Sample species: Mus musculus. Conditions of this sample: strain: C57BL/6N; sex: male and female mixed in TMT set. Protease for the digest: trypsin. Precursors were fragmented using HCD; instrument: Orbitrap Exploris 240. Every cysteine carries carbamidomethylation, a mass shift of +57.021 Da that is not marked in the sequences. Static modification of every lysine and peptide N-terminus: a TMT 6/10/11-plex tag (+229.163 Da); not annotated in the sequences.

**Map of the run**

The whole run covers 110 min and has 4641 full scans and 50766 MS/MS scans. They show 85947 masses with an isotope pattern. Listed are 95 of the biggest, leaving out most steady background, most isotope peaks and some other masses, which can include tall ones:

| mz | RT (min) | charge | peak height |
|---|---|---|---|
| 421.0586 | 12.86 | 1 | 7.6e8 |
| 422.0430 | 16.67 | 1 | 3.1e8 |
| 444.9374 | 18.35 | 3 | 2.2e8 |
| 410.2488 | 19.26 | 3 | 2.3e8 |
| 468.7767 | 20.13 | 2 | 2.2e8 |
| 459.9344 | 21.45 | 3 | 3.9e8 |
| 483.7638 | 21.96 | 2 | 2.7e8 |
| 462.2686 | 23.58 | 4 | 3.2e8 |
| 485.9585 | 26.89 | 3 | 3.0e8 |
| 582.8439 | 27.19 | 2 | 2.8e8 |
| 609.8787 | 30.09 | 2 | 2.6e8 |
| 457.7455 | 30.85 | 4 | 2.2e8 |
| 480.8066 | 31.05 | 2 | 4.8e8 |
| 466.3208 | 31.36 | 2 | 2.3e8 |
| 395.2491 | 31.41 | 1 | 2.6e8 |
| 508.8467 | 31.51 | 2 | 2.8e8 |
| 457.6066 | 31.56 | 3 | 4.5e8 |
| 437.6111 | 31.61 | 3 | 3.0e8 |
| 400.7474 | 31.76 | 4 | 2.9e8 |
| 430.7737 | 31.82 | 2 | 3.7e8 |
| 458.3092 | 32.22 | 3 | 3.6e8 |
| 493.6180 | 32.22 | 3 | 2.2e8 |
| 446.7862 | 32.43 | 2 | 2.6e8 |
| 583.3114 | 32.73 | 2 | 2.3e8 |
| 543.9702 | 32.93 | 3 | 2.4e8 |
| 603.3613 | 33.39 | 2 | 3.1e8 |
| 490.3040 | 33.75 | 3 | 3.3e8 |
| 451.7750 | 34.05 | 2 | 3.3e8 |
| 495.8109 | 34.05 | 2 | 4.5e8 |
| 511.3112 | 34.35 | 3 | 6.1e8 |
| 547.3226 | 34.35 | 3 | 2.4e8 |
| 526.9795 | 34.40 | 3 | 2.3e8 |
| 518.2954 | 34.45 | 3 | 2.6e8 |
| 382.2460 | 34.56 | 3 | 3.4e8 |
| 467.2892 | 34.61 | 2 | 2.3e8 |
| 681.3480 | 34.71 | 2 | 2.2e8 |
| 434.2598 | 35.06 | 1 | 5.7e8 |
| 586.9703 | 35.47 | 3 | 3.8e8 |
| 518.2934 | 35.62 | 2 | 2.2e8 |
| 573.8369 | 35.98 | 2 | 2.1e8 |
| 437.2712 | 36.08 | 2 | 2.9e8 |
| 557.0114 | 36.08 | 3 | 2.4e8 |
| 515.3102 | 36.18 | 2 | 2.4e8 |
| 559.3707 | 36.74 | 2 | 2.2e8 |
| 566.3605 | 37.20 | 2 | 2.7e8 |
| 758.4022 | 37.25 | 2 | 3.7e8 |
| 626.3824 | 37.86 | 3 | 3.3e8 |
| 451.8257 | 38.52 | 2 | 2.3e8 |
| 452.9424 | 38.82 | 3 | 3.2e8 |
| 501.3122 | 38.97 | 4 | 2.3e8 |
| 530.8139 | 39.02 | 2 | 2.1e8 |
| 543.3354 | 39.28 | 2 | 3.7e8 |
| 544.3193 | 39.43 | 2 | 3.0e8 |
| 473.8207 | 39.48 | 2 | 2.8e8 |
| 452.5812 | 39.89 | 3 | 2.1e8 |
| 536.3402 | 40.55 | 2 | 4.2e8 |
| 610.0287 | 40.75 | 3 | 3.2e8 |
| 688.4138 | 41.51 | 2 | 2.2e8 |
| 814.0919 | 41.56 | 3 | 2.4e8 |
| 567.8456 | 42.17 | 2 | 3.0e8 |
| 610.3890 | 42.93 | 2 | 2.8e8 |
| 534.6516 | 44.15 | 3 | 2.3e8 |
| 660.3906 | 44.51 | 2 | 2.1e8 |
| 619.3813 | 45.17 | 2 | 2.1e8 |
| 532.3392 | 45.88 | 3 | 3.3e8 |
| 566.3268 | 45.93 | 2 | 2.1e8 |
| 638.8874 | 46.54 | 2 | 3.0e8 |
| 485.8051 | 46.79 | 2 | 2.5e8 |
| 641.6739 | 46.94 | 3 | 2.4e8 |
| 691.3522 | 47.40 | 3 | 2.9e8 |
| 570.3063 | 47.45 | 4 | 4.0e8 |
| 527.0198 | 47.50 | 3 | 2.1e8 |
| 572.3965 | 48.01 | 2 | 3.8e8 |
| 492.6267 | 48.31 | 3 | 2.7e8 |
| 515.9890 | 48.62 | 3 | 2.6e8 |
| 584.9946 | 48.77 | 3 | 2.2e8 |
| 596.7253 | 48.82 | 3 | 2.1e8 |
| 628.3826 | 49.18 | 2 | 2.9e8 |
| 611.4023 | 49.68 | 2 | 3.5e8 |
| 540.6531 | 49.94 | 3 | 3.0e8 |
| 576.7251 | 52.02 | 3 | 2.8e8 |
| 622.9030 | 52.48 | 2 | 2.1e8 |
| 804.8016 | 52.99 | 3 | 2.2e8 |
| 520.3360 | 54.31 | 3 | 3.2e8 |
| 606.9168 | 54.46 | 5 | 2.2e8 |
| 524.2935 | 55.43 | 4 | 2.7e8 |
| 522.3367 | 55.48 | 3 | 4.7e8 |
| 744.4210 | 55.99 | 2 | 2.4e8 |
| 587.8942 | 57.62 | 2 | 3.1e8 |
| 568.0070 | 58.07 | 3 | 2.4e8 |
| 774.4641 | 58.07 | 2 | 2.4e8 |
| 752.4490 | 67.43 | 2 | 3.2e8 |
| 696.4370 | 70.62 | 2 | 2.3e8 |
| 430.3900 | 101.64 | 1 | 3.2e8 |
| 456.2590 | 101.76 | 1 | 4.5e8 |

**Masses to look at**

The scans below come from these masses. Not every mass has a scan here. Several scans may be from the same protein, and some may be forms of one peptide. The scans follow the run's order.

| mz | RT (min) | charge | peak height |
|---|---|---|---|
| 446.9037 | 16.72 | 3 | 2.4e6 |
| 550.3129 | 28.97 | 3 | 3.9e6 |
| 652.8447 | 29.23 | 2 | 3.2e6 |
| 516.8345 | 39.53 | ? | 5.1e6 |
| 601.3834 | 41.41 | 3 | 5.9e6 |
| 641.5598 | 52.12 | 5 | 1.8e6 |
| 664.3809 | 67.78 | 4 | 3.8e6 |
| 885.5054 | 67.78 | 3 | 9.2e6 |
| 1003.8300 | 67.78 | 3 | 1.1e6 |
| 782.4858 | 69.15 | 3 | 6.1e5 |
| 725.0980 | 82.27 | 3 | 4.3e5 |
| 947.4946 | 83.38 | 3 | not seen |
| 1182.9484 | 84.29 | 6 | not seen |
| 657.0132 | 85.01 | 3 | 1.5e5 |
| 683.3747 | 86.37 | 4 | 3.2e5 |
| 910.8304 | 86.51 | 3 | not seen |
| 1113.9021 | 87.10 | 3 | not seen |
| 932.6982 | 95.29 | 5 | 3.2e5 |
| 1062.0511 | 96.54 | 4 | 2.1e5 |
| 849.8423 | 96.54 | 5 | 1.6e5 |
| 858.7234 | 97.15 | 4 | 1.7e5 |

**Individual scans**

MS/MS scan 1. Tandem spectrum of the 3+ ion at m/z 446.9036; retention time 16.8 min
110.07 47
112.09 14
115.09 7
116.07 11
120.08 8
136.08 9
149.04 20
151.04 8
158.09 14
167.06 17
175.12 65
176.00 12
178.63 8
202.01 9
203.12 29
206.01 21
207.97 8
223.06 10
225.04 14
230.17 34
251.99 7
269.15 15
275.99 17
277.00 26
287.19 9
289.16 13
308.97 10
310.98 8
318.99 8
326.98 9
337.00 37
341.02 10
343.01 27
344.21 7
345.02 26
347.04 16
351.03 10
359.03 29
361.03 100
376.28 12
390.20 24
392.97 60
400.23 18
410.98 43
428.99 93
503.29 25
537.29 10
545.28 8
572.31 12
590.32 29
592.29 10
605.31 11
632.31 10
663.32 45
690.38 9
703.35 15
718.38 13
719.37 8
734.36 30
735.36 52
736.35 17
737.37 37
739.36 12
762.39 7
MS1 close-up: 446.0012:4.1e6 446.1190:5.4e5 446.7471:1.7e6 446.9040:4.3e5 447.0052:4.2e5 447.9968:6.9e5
Interpreted peaks: 175.12 (y1) | 400.23 (y4) | 537.29 (y5) | 269.15 (y5++) | 545.28 (b3) | 632.31 (b4) | 703.35 (b5) | 158.09 (y1-NH3) | 110.07 (immonium H) | 112.09 (immonium R-NH3) | 230.17 (tag ion)
Rank 1: EADSAVHGAPR
Conf.: secure, 98%
Alternatives: none
From: Lysosomal dipeptide transporter MFSD1 (Mfsd1, Q9DC37)

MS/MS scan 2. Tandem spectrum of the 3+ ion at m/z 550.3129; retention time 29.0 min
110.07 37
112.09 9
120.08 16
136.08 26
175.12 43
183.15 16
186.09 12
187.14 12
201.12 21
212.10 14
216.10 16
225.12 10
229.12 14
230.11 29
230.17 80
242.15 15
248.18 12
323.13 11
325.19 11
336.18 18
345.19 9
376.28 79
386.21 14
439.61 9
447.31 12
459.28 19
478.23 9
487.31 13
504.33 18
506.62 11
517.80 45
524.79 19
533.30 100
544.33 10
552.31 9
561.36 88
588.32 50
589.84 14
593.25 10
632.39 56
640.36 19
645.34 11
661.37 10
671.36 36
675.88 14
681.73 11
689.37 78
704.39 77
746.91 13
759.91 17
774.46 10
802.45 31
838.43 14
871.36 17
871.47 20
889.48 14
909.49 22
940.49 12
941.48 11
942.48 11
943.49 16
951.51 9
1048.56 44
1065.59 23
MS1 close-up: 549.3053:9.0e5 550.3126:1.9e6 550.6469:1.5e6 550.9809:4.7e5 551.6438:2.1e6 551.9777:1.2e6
Interpreted peaks: 376.28 (y1) | 504.33 (y2) | 561.36 (y3) | 632.39 (y4) | 459.28 (b2) | 588.32 (b3) | 689.37 (b4) | 802.45 (b5) | 889.48 (b6) | 487.31 (y2-NH3) | 544.33 (y3-NH3) | 671.36 (b4-H2O) | 871.47 (b6-H2O) | 661.37 (a4) | 774.46 (a5) | 230.17 (tag ion)
Rank 1: TQETLSQAGQK
Conf.: secure, 99%
Alternatives: none
From: Tumor protein D54 (Tpd52l2, Q9CYZ2)

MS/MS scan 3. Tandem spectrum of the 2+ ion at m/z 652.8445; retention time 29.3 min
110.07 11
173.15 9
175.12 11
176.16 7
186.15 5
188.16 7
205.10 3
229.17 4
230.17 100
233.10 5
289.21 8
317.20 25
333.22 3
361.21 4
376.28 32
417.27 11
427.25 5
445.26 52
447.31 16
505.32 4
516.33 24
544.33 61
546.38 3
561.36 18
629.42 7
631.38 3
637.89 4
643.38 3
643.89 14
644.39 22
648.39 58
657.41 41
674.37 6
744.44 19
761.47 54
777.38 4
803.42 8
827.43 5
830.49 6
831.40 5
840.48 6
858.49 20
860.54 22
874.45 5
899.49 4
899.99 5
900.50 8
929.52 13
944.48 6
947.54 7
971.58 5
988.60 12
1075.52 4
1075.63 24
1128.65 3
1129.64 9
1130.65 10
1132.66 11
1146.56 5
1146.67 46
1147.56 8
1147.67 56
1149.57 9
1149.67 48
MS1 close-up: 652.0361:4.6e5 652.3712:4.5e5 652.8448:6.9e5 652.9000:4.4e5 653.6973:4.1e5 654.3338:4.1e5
Interpreted peaks: 175.12 (y1) | 831.40 (y7) | 944.48 (y8) | 361.21 (b1) | 674.37 (b4) | 803.42 (b5) | 874.45 (b6) | 333.22 (a1) | 230.17 (tag ion)
Rank 1: MIAEEAQQR
Conf.: probable, 90%
Alternatives: none
From: L-2-hydroxyglutarate dehydrogenase, mitochondrial (L2hgdh, Q91YP0)
Likely co-fragmented peptide: SQVISNAK (2+), giving 376.28 (y1) | 445.26 (b2) | 447.31 (y2) | 544.33 (b3) | 561.36 (y3) | 648.39 (y4) | 657.41 (b4) | 744.44 (b5) | 761.47 (y5) | 858.49 (b6) | 860.54 (y6) | 929.52 (b7) | 988.60 (y7)

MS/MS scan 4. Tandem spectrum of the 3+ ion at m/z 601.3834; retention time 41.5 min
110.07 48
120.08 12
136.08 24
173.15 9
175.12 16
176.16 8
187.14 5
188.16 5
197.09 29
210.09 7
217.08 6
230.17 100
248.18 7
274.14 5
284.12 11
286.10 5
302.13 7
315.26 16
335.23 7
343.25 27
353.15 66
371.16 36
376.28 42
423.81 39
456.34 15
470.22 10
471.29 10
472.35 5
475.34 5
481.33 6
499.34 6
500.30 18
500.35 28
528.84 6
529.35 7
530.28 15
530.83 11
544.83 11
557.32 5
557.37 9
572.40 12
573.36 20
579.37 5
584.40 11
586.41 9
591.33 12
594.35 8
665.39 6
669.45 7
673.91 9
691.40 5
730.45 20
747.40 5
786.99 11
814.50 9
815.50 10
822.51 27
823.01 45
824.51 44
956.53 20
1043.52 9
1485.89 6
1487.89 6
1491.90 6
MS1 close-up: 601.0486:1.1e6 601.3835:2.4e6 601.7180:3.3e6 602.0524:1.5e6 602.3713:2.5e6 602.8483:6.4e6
Interpreted peaks: 376.28 (y1) | 423.81 (y3++) | 481.33 (y4++) | 673.91 (y7++) | 730.45 (y8++) | 343.25 (b1) | 456.34 (b2) | 584.40 (b3) | 956.53 (b6) | 665.39 (y7-NH3++) | 315.26 (a1) | 230.17 (tag ion)
Rank 1: LIQQEDIKK
Conf.: secure, 99%
Alternatives: none
From: L-2-hydroxyglutarate dehydrogenase, mitochondrial (L2hgdh, Q91YP0)

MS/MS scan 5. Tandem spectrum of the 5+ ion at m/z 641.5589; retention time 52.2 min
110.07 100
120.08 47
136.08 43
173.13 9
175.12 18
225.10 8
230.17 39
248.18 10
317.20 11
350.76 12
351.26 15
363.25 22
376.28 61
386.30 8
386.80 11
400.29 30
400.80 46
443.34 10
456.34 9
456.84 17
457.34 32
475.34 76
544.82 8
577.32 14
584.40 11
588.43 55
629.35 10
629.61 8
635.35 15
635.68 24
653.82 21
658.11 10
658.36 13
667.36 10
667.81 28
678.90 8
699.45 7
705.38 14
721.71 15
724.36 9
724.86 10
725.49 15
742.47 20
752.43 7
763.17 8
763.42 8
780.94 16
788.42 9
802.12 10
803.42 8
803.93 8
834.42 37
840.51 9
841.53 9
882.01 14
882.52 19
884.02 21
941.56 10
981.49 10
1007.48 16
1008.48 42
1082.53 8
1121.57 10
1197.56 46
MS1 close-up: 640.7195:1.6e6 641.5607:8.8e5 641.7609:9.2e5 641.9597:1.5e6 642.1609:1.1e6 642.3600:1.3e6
Interpreted peaks: 376.28 (y1) | 678.90 (y7++) | 752.43 (y8++) | 780.94 (y9++) | 629.35 (y12+++) | 667.36 (y13+++) | 721.71 (y14+++) | 788.42 (y16+++) | 456.34 (b2) | 584.40 (b3) | 742.47 (b5) | 110.07 (immonium H) | 120.08 (immonium F) | 136.08 (immonium Y) | 230.17 (tag ion)
Rank 1: LLQTGVSLYNTSHGFHEEEVKK
Conf.: secure, 98%
Alternatives: none
From: Ethylmalonyl-CoA decarboxylase (Echdc1, Q9D9V3)
Likely co-fragmented peptide: SPYQEFTDHLVK (3+), giving 475.34 (y2) | 577.32 (b3) | 588.43 (y3) | 705.38 (b4) | 725.49 (y4) | 834.42 (b5) | 840.51 (y5) | 941.56 (y6) | 981.49 (b6) | 1082.53 (b7) | 1197.56 (b8)

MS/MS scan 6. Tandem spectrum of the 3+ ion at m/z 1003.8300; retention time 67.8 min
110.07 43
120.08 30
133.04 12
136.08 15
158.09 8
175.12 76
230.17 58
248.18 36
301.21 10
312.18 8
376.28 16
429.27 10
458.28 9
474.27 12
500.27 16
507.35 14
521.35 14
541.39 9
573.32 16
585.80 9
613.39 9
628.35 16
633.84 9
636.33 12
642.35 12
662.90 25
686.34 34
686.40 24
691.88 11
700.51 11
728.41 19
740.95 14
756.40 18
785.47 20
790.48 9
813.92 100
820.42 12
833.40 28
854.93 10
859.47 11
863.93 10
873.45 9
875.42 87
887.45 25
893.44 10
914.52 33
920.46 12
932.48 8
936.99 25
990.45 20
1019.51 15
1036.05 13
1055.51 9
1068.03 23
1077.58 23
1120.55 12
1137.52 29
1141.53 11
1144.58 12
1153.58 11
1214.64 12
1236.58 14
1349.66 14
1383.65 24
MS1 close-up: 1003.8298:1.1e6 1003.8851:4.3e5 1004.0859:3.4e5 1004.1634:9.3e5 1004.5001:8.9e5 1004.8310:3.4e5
Interpreted peaks: 175.12 (y1) | 474.27 (y4) | 875.42 (y9) | 990.45 (y10) | 1137.52 (y11) | 1236.58 (y12) | 1383.65 (y13) | 1141.53 (y21++) | 301.21 (b1) | 429.27 (b2) | 613.39 (b4) | 728.41 (b5) | 500.27 (b7++) | 585.80 (b9++) | 642.35 (b10++) | 691.88 (b11++) | 756.40 (b12++) | 813.92 (b13++) | 887.45 (b14++) | 936.99 (b15++) | 1068.03 (b17++) | 158.09 (y1-NH3) | 1153.58 (b9-NH3) | 633.84 (b10-NH3++) | 120.08 (immonium F) | 230.17 (tag ion)
Rank 1: AQALDRDGNLVEDFVFDGGTGEIADR
Conf.: secure, 99%
Alternatives: none
From: L-2-hydroxyglutarate dehydrogenase, mitochondrial (L2hgdh, Q91YP0)

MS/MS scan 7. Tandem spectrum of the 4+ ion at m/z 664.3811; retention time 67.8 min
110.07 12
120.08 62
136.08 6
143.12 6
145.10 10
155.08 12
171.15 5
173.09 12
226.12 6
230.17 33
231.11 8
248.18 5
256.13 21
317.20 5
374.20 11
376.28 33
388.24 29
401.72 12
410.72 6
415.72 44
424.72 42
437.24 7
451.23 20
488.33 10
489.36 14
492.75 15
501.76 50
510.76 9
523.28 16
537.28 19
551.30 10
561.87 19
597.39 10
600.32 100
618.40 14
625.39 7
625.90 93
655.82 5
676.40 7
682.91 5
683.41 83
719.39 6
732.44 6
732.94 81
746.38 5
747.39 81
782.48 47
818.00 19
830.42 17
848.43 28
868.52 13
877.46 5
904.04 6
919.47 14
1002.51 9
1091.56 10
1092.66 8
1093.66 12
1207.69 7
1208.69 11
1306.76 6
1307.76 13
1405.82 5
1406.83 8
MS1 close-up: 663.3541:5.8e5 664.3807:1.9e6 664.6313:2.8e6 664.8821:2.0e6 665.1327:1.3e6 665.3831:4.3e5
Interpreted peaks: 376.28 (y1) | 489.36 (y2) | 618.40 (y3) | 488.33 (y4++) | 561.87 (y5++) | 597.39 (y6++) | 625.90 (y7++) | 683.41 (y8++) | 732.94 (y9++) | 782.48 (y10++) | 818.00 (y11++) | 868.52 (y12++) | 904.04 (y13++) | 317.20 (b1) | 388.24 (b2) | 600.32 (b4) | 747.39 (b5) | 848.43 (b6) | 919.47 (b7) | 1091.56 (b9) | 830.42 (b6-H2O) | 1002.51 (b8-H2O) | 719.39 (a5) | 145.10 (int(TA-CO)) | 155.08 (int(TA-H2O)) | 173.09 (int(TA)) | 120.08 (immonium F) | 230.17 (tag ion)
Rank 1: SAPDFTATAVVDGAFKEIK
Conf.: secure, 99%
Alternatives: none
From: Peroxiredoxin-2 (Prdx2, Q61171)

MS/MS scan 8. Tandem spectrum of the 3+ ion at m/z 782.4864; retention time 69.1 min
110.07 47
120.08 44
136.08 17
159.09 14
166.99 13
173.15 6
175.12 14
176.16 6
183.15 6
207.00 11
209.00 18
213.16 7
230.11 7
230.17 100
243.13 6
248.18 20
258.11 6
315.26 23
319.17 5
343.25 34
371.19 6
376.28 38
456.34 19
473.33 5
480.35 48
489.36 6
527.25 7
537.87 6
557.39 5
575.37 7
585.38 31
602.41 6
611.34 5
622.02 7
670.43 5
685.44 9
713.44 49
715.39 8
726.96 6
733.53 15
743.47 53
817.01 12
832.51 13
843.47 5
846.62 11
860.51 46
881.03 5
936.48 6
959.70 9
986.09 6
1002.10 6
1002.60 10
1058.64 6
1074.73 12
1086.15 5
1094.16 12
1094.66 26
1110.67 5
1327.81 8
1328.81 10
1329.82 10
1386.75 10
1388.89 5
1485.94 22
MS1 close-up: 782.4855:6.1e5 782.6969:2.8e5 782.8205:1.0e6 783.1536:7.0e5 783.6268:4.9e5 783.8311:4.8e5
Interpreted peaks: 376.28 (y1) | 733.53 (y2) | 846.62 (y3) | 959.70 (y4) | 480.35 (y4++) | 1074.73 (y5) | 537.87 (y5++) | 1388.89 (y9) | 1485.94 (y10) | 743.47 (y10++) | 817.01 (y11++) | 881.03 (y12++) | 1002.10 (y14++) | 343.25 (b1) | 456.34 (b2) | 585.38 (b3) | 713.44 (b4) | 860.51 (b5) | 1386.75 (b11) | 315.26 (a1) | 557.39 (a3) | 685.44 (a4) | 832.51 (a5) | 230.11 (int(EQ-CO)) | 243.13 (int(LE)) | 258.11 (int(EQ)) | 371.19 (int(LEQ)) | 527.25 (int(PGGSID)) | 120.08 (immonium F) | 230.17 (tag ion) | 1002.60 (y14++ 13C)
Rank 1: ILEQFPGGSIDLLKK
Conf.: secure, 99%
Alternatives: none
From: Ethylmalonyl-CoA decarboxylase (Echdc1, Q9D9V3)

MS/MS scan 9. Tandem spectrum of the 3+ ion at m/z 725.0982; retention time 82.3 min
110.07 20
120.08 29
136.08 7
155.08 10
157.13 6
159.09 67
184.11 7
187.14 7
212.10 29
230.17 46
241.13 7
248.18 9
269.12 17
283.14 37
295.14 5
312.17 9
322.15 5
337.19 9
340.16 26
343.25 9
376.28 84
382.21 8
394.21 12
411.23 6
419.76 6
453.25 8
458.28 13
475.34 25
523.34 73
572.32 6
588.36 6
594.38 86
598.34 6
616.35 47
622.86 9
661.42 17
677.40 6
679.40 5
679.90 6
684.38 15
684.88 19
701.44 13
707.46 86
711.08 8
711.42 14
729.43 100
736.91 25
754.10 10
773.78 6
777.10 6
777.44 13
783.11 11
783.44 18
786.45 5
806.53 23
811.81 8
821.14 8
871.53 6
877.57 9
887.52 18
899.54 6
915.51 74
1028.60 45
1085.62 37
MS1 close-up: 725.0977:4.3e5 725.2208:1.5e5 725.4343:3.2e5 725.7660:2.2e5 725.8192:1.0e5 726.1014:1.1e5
Interpreted peaks: 376.28 (y1) | 523.34 (y2) | 594.38 (y3) | 707.46 (y4) | 806.53 (y5) | 877.57 (y6) | 343.25 (b1) | 458.28 (b2) | 616.35 (b4) | 729.43 (b5) | 915.51 (b6) | 1028.60 (b7) | 1085.62 (b8) | 598.34 (b4-H2O) | 711.42 (b5-H2O) | 588.36 (a4) | 701.44 (a5) | 887.52 (a6) | 155.08 (int(GP)) | 184.11 (int(PN-CO)) | 212.10 (int(PN)) | 269.12 (int(GPN)) | 283.14 (int(PNA)) | 340.16 (int(GPNA)) | 382.21 (int(LGPN)) | 120.08 (immonium F) | 159.09 (immonium W) | 230.17 (tag ion)
Rank 1: LDGTIWLGPNAVLAFK
Conf.: secure, 99%
Alternatives: none
From: L-2-hydroxyglutarate dehydrogenase, mitochondrial (L2hgdh, Q91YP0)

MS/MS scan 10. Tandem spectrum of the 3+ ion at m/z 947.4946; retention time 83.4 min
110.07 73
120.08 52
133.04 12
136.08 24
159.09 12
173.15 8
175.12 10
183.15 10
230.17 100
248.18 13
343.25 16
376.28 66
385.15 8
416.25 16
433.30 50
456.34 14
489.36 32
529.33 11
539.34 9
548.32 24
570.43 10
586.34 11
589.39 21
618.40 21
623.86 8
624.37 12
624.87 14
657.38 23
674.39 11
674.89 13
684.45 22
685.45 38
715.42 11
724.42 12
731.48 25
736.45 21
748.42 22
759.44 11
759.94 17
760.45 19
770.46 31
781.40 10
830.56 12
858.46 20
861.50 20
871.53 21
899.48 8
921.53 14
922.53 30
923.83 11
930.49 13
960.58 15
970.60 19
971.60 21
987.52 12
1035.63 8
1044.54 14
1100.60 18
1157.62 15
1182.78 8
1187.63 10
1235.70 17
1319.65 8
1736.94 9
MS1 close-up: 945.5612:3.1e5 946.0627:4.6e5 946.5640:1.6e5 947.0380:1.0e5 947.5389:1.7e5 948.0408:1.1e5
Interpreted peaks: 376.28 (y1) | 489.36 (y2) | 618.40 (y3) | 731.48 (y4) | 830.56 (y5) | 586.34 (b3) | 657.38 (b4) | 770.46 (b5) | 930.49 (b6) | 987.52 (b7) | 1100.60 (b8) | 1187.63 (b9) | 133.04 (immonium C(cam)) | 230.17 (tag ion)
Rank 1: DLQAICGLSCDELSSMVLELK as its M+1 isotope
Conf.: probable, 90%
Alternatives: none

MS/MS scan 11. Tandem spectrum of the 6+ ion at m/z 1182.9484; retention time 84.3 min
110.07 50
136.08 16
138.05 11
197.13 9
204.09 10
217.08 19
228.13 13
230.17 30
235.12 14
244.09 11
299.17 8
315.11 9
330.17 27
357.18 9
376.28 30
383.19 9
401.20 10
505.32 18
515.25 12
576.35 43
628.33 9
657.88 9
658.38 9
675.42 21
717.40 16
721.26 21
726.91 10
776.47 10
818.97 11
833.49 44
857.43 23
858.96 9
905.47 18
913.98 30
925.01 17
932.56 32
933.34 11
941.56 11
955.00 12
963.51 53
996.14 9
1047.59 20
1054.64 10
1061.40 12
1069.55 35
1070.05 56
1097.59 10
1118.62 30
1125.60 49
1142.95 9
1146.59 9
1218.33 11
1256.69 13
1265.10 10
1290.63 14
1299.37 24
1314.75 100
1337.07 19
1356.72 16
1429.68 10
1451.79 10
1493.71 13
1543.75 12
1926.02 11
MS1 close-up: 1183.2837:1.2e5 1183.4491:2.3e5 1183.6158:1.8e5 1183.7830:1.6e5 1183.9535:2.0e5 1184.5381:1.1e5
Interpreted peaks: -
Rank 1: unassigned

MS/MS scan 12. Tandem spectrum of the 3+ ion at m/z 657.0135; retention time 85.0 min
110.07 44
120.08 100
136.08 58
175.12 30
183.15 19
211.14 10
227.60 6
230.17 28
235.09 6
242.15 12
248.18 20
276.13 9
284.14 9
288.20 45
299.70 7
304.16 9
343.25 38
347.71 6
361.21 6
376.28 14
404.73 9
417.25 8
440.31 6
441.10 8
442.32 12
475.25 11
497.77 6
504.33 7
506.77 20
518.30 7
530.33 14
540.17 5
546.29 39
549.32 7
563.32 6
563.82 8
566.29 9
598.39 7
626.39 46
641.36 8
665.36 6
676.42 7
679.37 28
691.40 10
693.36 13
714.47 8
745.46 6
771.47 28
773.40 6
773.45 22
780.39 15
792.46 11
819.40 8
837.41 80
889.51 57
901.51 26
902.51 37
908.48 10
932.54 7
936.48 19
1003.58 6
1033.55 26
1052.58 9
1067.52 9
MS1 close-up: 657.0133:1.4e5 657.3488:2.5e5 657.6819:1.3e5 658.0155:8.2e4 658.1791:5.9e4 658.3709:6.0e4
Interpreted peaks: 175.12 (y1) | 304.16 (y2) | 417.25 (y3) | 530.33 (y4) | 771.47 (y6) | 902.51 (y7) | 1033.55 (y8) | 361.21 (b1) | 475.25 (b2) | 546.29 (b3) | 693.36 (b4) | 780.39 (b5) | 837.41 (b6) | 936.48 (b7) | 1067.52 (b8) | 641.36 (y5-NH3) | 819.40 (b6-H2O) | 518.30 (a3) | 665.36 (a4) | 908.48 (a7) | 120.08 (immonium F) | 230.17 (tag ion)
Rank 1: MNAFSGVMMLQLLER
Conf.: secure, 99%
Alternatives: none
From: Ethylmalonyl-CoA decarboxylase (Echdc1, Q9D9V3)

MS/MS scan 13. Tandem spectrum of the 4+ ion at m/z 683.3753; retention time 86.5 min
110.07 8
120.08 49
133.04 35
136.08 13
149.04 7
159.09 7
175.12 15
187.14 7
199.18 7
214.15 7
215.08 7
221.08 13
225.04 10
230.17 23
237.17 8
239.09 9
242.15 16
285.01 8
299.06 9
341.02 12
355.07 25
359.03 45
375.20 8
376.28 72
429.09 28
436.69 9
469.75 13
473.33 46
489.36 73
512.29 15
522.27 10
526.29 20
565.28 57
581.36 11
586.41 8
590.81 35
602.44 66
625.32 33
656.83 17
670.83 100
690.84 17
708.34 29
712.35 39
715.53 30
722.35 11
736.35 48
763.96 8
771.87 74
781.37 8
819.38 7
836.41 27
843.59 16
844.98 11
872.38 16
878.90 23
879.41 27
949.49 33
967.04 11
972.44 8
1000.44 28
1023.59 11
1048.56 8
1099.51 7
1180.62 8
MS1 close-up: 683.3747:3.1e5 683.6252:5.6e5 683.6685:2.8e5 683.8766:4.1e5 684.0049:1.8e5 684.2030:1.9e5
Interpreted peaks: 376.28 (y1) | 489.36 (y2) | 602.44 (y3) | 715.53 (y4) | 843.59 (y5) | 581.36 (b3) | 469.75 (b7++) | 526.29 (b8++) | 1180.62 (b9) | 590.81 (b9++) | 670.83 (b10++) | 736.35 (b11++) | 771.87 (b12++) | 878.90 (b14-H2O++) | 214.15 (int(IQ-CO)) | 242.15 (int(IQ)) | 110.07 (immonium H) | 133.04 (immonium C(cam)) | 230.17 (tag ion) | 879.41 (b14-H2O++ 13C)
Rank 1: TLHQGDGLECMAMTIQILLK
Conf.: secure, 99%
Alternatives: none
From: Coatomer subunit epsilon (Cope, O89079)
Likely co-fragmented peptide: GYDFCQVLQWFAER (3+), giving 175.12 (y1) | 375.20 (y3) | 522.27 (y4) | 565.28 (b3) | 708.34 (y5) | 712.35 (b4) | 836.41 (y6) | 872.38 (b5) | 949.49 (y7) | 1000.44 (b6) | 1048.56 (y8) | 1099.51 (b7)

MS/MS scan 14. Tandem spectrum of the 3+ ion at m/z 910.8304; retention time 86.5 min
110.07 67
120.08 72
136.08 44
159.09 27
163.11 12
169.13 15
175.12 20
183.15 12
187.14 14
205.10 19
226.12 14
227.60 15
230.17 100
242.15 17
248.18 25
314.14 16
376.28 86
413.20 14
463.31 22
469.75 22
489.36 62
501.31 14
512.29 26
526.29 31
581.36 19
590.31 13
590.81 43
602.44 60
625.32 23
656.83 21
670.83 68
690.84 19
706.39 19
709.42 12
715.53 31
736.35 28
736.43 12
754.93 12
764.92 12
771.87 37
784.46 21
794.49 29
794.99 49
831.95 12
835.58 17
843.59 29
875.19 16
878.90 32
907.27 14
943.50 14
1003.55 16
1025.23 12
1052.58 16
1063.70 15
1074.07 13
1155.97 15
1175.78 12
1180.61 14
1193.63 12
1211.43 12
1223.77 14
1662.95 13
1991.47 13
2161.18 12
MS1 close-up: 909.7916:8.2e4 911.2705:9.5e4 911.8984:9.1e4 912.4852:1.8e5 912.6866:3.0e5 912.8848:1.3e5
Same neutral mass as scan 13, in a different charge state and at about the same time. Recurring here: that scan's b10++, b11++, b12++, y1, y2, y3, y4 and y5.
Interpreted peaks: 376.28 (y1) | 489.36 (y2) | 602.44 (y3) | 715.53 (y4) | 843.59 (y5) | 581.36 (b3) | 709.42 (b4) | 469.75 (b7++) | 526.29 (b8++) | 1180.61 (b9) | 590.81 (b9++) | 670.83 (b10++) | 736.35 (b11++) | 771.87 (b12++) | 831.95 (y12-NH3++) | 878.90 (b14-H2O++) | 242.15 (int(IQ)) | 110.07 (immonium H) | 230.17 (tag ion)
Rank 1: TLHQGDGLECMAMTIQILLK
Conf.: secure, 99%
Alternatives: none
From: Coatomer subunit epsilon (Cope, O89079)

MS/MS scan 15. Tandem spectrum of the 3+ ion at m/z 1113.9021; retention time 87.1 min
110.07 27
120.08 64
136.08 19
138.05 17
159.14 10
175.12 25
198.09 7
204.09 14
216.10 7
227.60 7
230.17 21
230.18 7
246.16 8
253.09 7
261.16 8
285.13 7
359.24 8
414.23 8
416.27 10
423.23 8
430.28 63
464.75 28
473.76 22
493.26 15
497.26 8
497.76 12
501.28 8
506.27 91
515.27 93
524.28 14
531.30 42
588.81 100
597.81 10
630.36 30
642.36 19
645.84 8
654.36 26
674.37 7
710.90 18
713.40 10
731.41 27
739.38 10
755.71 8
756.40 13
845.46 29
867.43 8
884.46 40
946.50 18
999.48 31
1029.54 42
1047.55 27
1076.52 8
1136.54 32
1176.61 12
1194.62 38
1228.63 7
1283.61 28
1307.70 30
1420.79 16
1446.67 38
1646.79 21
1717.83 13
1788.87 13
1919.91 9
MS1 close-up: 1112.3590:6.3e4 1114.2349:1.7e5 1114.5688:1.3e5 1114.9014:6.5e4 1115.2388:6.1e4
Interpreted peaks: 175.12 (y1) | 359.24 (y3) | 430.28 (y4) | 642.36 (y6) | 756.40 (y7) | 884.46 (y8) | 999.48 (y9) | 1136.54 (y10) | 1283.61 (y11) | 1446.67 (y12) | 1646.79 (y14) | 1717.83 (y15) | 1788.87 (y16) | 1919.91 (y17) | 416.27 (b2) | 531.30 (b3) | 630.36 (b4) | 731.41 (b5) | 845.46 (b6) | 946.50 (b7) | 1047.55 (b8) | 1194.62 (b9) | 1307.70 (b10) | 1420.79 (b11) | 1228.63 (b20++) | 739.38 (y7-NH3) | 867.43 (y8-NH3) | 713.40 (b5-H2O) | 1029.54 (b8-H2O) | 1176.61 (b9-H2O) | 198.09 (int(TN-H2O)) | 216.10 (int(TN)) | 253.09 (int(HD)) | 261.16 (int(FL)) | 285.13 (int(FH)) | 110.07 (immonium H) | 120.08 (immonium F) | 136.08 (immonium Y) | 230.17 (tag ion)
Rank 1: SVDVTNTTFLLMAASIYFHDQNPDAALR
Conf.: secure, 99%
Alternatives: none
From: Coatomer subunit epsilon (Cope, O89079)

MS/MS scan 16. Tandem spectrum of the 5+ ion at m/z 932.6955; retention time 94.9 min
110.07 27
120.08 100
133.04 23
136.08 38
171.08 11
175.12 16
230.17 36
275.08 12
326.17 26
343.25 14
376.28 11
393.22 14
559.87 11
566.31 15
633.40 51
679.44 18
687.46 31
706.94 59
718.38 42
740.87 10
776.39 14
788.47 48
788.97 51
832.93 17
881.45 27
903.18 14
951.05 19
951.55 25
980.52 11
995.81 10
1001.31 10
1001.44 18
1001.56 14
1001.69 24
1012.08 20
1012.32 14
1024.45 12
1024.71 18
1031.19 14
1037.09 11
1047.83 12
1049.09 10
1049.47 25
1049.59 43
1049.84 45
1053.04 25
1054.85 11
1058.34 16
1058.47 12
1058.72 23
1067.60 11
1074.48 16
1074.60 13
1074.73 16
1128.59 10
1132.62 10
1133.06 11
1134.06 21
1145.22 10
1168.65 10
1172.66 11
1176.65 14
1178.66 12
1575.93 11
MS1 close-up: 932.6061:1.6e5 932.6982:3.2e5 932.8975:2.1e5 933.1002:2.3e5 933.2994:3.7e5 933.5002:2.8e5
Interpreted peaks: 376.28 (y1) | 679.44 (y3) | 566.31 (y7++) | 740.87 (y10++) | 776.39 (y11++) | 832.93 (y12++) | 1053.04 (y16++) | 1133.06 (y17++) | 559.87 (b6++) | 633.40 (b7++) | 706.94 (b8++) | 1575.93 (b9) | 788.47 (b9++) | 951.05 (b12++) | 326.17 (int(PLD)) | 110.07 (immonium H) | 120.08 (immonium F) | 133.04 (immonium C(cam)) | 136.08 (immonium Y) | 230.17 (tag ion) | 788.97 (b9++ 13C) | 951.55 (b12++ 13C)
Rank 1: GKYVVLFFYPLDFTFVCPTEIIAFSDHAEDFRK
Conf.: probable, 90%
Alternatives: none
From: Peroxiredoxin-2 (Prdx2, Q61171)

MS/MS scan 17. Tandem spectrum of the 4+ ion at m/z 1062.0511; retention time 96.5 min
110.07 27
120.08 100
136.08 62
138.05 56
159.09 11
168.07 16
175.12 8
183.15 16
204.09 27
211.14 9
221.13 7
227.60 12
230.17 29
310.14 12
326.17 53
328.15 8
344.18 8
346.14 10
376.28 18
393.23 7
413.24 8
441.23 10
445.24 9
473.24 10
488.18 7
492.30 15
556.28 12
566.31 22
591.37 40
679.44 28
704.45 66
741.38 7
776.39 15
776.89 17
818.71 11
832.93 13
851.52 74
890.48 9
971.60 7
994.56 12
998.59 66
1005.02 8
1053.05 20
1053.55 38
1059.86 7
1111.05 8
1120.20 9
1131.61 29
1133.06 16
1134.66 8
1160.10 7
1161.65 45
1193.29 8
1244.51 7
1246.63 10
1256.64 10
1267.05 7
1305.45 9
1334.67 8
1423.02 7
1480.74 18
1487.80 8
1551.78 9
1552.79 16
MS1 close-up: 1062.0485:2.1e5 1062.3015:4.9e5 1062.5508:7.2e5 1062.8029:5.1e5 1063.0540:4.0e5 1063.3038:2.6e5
Compared with scan 16, this peptide measures about 414.27 Da lighter. Recurring here: scan 16's y1, y3, y7++, y11++, y12++, y16++ and y17++. Shifted by that mass: scan 16's b9 to 1161.65 (b7 here).
Interpreted peaks: 376.28 (y1) | 679.44 (y3) | 994.56 (y6) | 1131.61 (y7) | 566.31 (y7++) | 1246.63 (y8) | 1480.74 (y10) | 1551.78 (y11) | 776.39 (y11++) | 832.93 (y12++) | 1053.05 (y16++) | 1133.06 (y17++) | 393.23 (b1) | 492.30 (b2) | 591.37 (b3) | 704.45 (b4) | 851.52 (b5) | 998.59 (b6) | 1161.65 (b7) | 183.15 (int(PL-CO)) | 211.14 (int(PL)) | 310.14 (int(PTE-H2O)) | 326.17 (int(PLD)) | 328.15 (int(PTE)) | 344.18 (int(TEI)) | 441.23 (int(PTEI)) | 473.24 (int(PLDF)) | 488.18 (int(CPTE)) | 110.07 (immonium H) | 120.08 (immonium F) | 136.08 (immonium Y) | 230.17 (tag ion) | 776.89 (y11++ 13C) | 1053.55 (y16++ 13C) | 1552.79 (y11 13C)
Rank 1: YVVLFFYPLDFTFVCPTEIIAFSDHAEDFRK
Conf.: secure, 99%
Alternatives: none
From: Peroxiredoxin-2 (Prdx2, Q61171)

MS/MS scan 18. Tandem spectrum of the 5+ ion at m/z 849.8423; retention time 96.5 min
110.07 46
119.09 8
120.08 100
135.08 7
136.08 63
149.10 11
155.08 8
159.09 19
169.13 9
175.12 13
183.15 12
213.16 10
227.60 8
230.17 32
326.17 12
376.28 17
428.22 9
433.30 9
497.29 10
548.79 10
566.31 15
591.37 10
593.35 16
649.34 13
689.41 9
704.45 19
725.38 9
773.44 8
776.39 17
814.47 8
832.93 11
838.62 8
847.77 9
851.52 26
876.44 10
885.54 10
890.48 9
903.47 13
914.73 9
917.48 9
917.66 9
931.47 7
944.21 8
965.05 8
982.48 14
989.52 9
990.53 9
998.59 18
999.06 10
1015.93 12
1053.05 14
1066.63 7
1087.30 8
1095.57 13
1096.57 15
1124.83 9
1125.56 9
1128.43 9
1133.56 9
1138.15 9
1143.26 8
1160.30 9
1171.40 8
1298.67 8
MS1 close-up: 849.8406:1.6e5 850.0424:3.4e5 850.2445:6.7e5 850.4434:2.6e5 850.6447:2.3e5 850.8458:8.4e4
Same neutral mass as scan 17, in a different charge state and at about the same time. Shared peaks include scan 17's b4, b5, b6, y1, y7++, y11++, y12++ and y16++.
Interpreted peaks: 376.28 (y1) | 566.31 (y7++) | 776.39 (y11++) | 832.93 (y12++) | 1053.05 (y16++) | 591.37 (b3) | 704.45 (b4) | 851.52 (b5) | 998.59 (b6) | 213.16 (int(VL)) | 326.17 (int(PLD)) | 110.07 (immonium H) | 120.08 (immonium F) | 136.08 (immonium Y) | 230.17 (tag ion)
Rank 1: YVVLFFYPLDFTFVCPTEIIAFSDHAEDFRK
Conf.: probable, 90%
Alternatives: none
From: Peroxiredoxin-2 (Prdx2, Q61171)

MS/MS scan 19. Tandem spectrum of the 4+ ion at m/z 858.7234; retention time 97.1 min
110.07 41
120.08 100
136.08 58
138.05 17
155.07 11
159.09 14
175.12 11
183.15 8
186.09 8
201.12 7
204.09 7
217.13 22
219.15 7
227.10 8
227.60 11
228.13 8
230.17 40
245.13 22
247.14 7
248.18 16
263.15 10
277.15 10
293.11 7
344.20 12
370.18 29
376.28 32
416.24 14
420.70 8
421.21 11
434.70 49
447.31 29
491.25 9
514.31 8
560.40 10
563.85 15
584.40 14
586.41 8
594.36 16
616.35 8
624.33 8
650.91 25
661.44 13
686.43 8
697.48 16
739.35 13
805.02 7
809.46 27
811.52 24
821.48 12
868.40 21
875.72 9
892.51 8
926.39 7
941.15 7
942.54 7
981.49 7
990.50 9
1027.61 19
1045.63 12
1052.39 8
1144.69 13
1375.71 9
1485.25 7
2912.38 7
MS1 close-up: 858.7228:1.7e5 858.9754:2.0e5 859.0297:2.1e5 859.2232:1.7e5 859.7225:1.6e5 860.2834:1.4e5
Interpreted peaks: 376.28 (y1) | 447.31 (y2) | 560.40 (y3) | 661.44 (y4) | 821.48 (y5) | 892.51 (y6) | 616.35 (y9++) | 584.40 (b4) | 697.48 (b5) | 811.52 (b6) | 1045.63 (b8) | 1144.69 (b9) | 1027.61 (b8-H2O) | 120.08 (immonium F) | 136.08 (immonium Y) | 230.17 (tag ion)
Rank 1: LGLALNFSVFYYEILNNPELACTLAK
Conf.: probable, 90%
Alternatives: none
From: 14-3-3 protein theta (Ywhaq, P68254)

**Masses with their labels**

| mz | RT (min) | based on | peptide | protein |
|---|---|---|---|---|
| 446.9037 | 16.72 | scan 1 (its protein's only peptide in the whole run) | EADSAVHGAPR | Mfsd1 (rests on one peptide) |
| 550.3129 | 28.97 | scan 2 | TQETLSQAGQK | Tpd52l2 |
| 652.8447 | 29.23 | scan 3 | MIAEEAQQR | L2hgdh |
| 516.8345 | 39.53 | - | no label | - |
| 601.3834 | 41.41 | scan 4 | LIQQEDIKK | L2hgdh |
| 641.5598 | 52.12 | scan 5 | LLQTGVSLYNTSHGFHEEEVKK | Echdc1 |
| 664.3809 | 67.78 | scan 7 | SAPDFTATAVVDGAFKEIK | Prdx2 |
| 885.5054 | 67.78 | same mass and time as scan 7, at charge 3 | SAPDFTATAVVDGAFKEIK | Prdx2 |
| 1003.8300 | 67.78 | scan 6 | AQALDRDGNLVEDFVFDGGTGEIADR | L2hgdh |
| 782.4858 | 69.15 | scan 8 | ILEQFPGGSIDLLKK | Echdc1 |
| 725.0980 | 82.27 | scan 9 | LDGTIWLGPNAVLAFK | L2hgdh |
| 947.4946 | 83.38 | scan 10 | DLQAICGLSCDELSSMVLELK as its M+1 isotope | - |
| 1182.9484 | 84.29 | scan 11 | no label | - |
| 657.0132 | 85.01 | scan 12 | MNAFSGVMMLQLLER | Echdc1 |
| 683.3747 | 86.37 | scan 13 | TLHQGDGLECMAMTIQILLK | Cope |
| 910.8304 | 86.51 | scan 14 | TLHQGDGLECMAMTIQILLK | Cope |
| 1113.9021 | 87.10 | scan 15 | SVDVTNTTFLLMAASIYFHDQNPDAALR | Cope |
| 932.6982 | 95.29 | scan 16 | GKYVVLFFYPLDFTFVCPTEIIAFSDHAEDFRK | Prdx2 |
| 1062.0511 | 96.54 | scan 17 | YVVLFFYPLDFTFVCPTEIIAFSDHAEDFRK | Prdx2 |
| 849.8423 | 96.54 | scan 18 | YVVLFFYPLDFTFVCPTEIIAFSDHAEDFRK | Prdx2 |
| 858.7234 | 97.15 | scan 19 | LGLALNFSVFYYEILNNPELACTLAK | Ywhaq |

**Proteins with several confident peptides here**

- Scans 3, 4, 6 and 9: 4 peptides of L-2-hydroxyglutarate dehydrogenase, mitochondrial (L2hgdh, Q91YP0). These scans cover residues 167-175, 320-335, 407-432 and 453-461 of its 464 residues.
- Scans 5, 8 and 12: 3 peptides of Ethylmalonyl-CoA decarboxylase (Echdc1, Q9D9V3). These scans cover residues 39-75 and 90-104 of its 322 residues.
- Scans 7, 16, 17 and 18: 3 peptides of Peroxiredoxin-2 (Prdx2, Q61171). These scans cover residues 11-29 and 35-67 of its 198 residues.
- Scans 13, 14 and 15: 2 peptides of Coatomer subunit epsilon (Cope, O89079). These scans cover residues 111-158 of its 308 residues.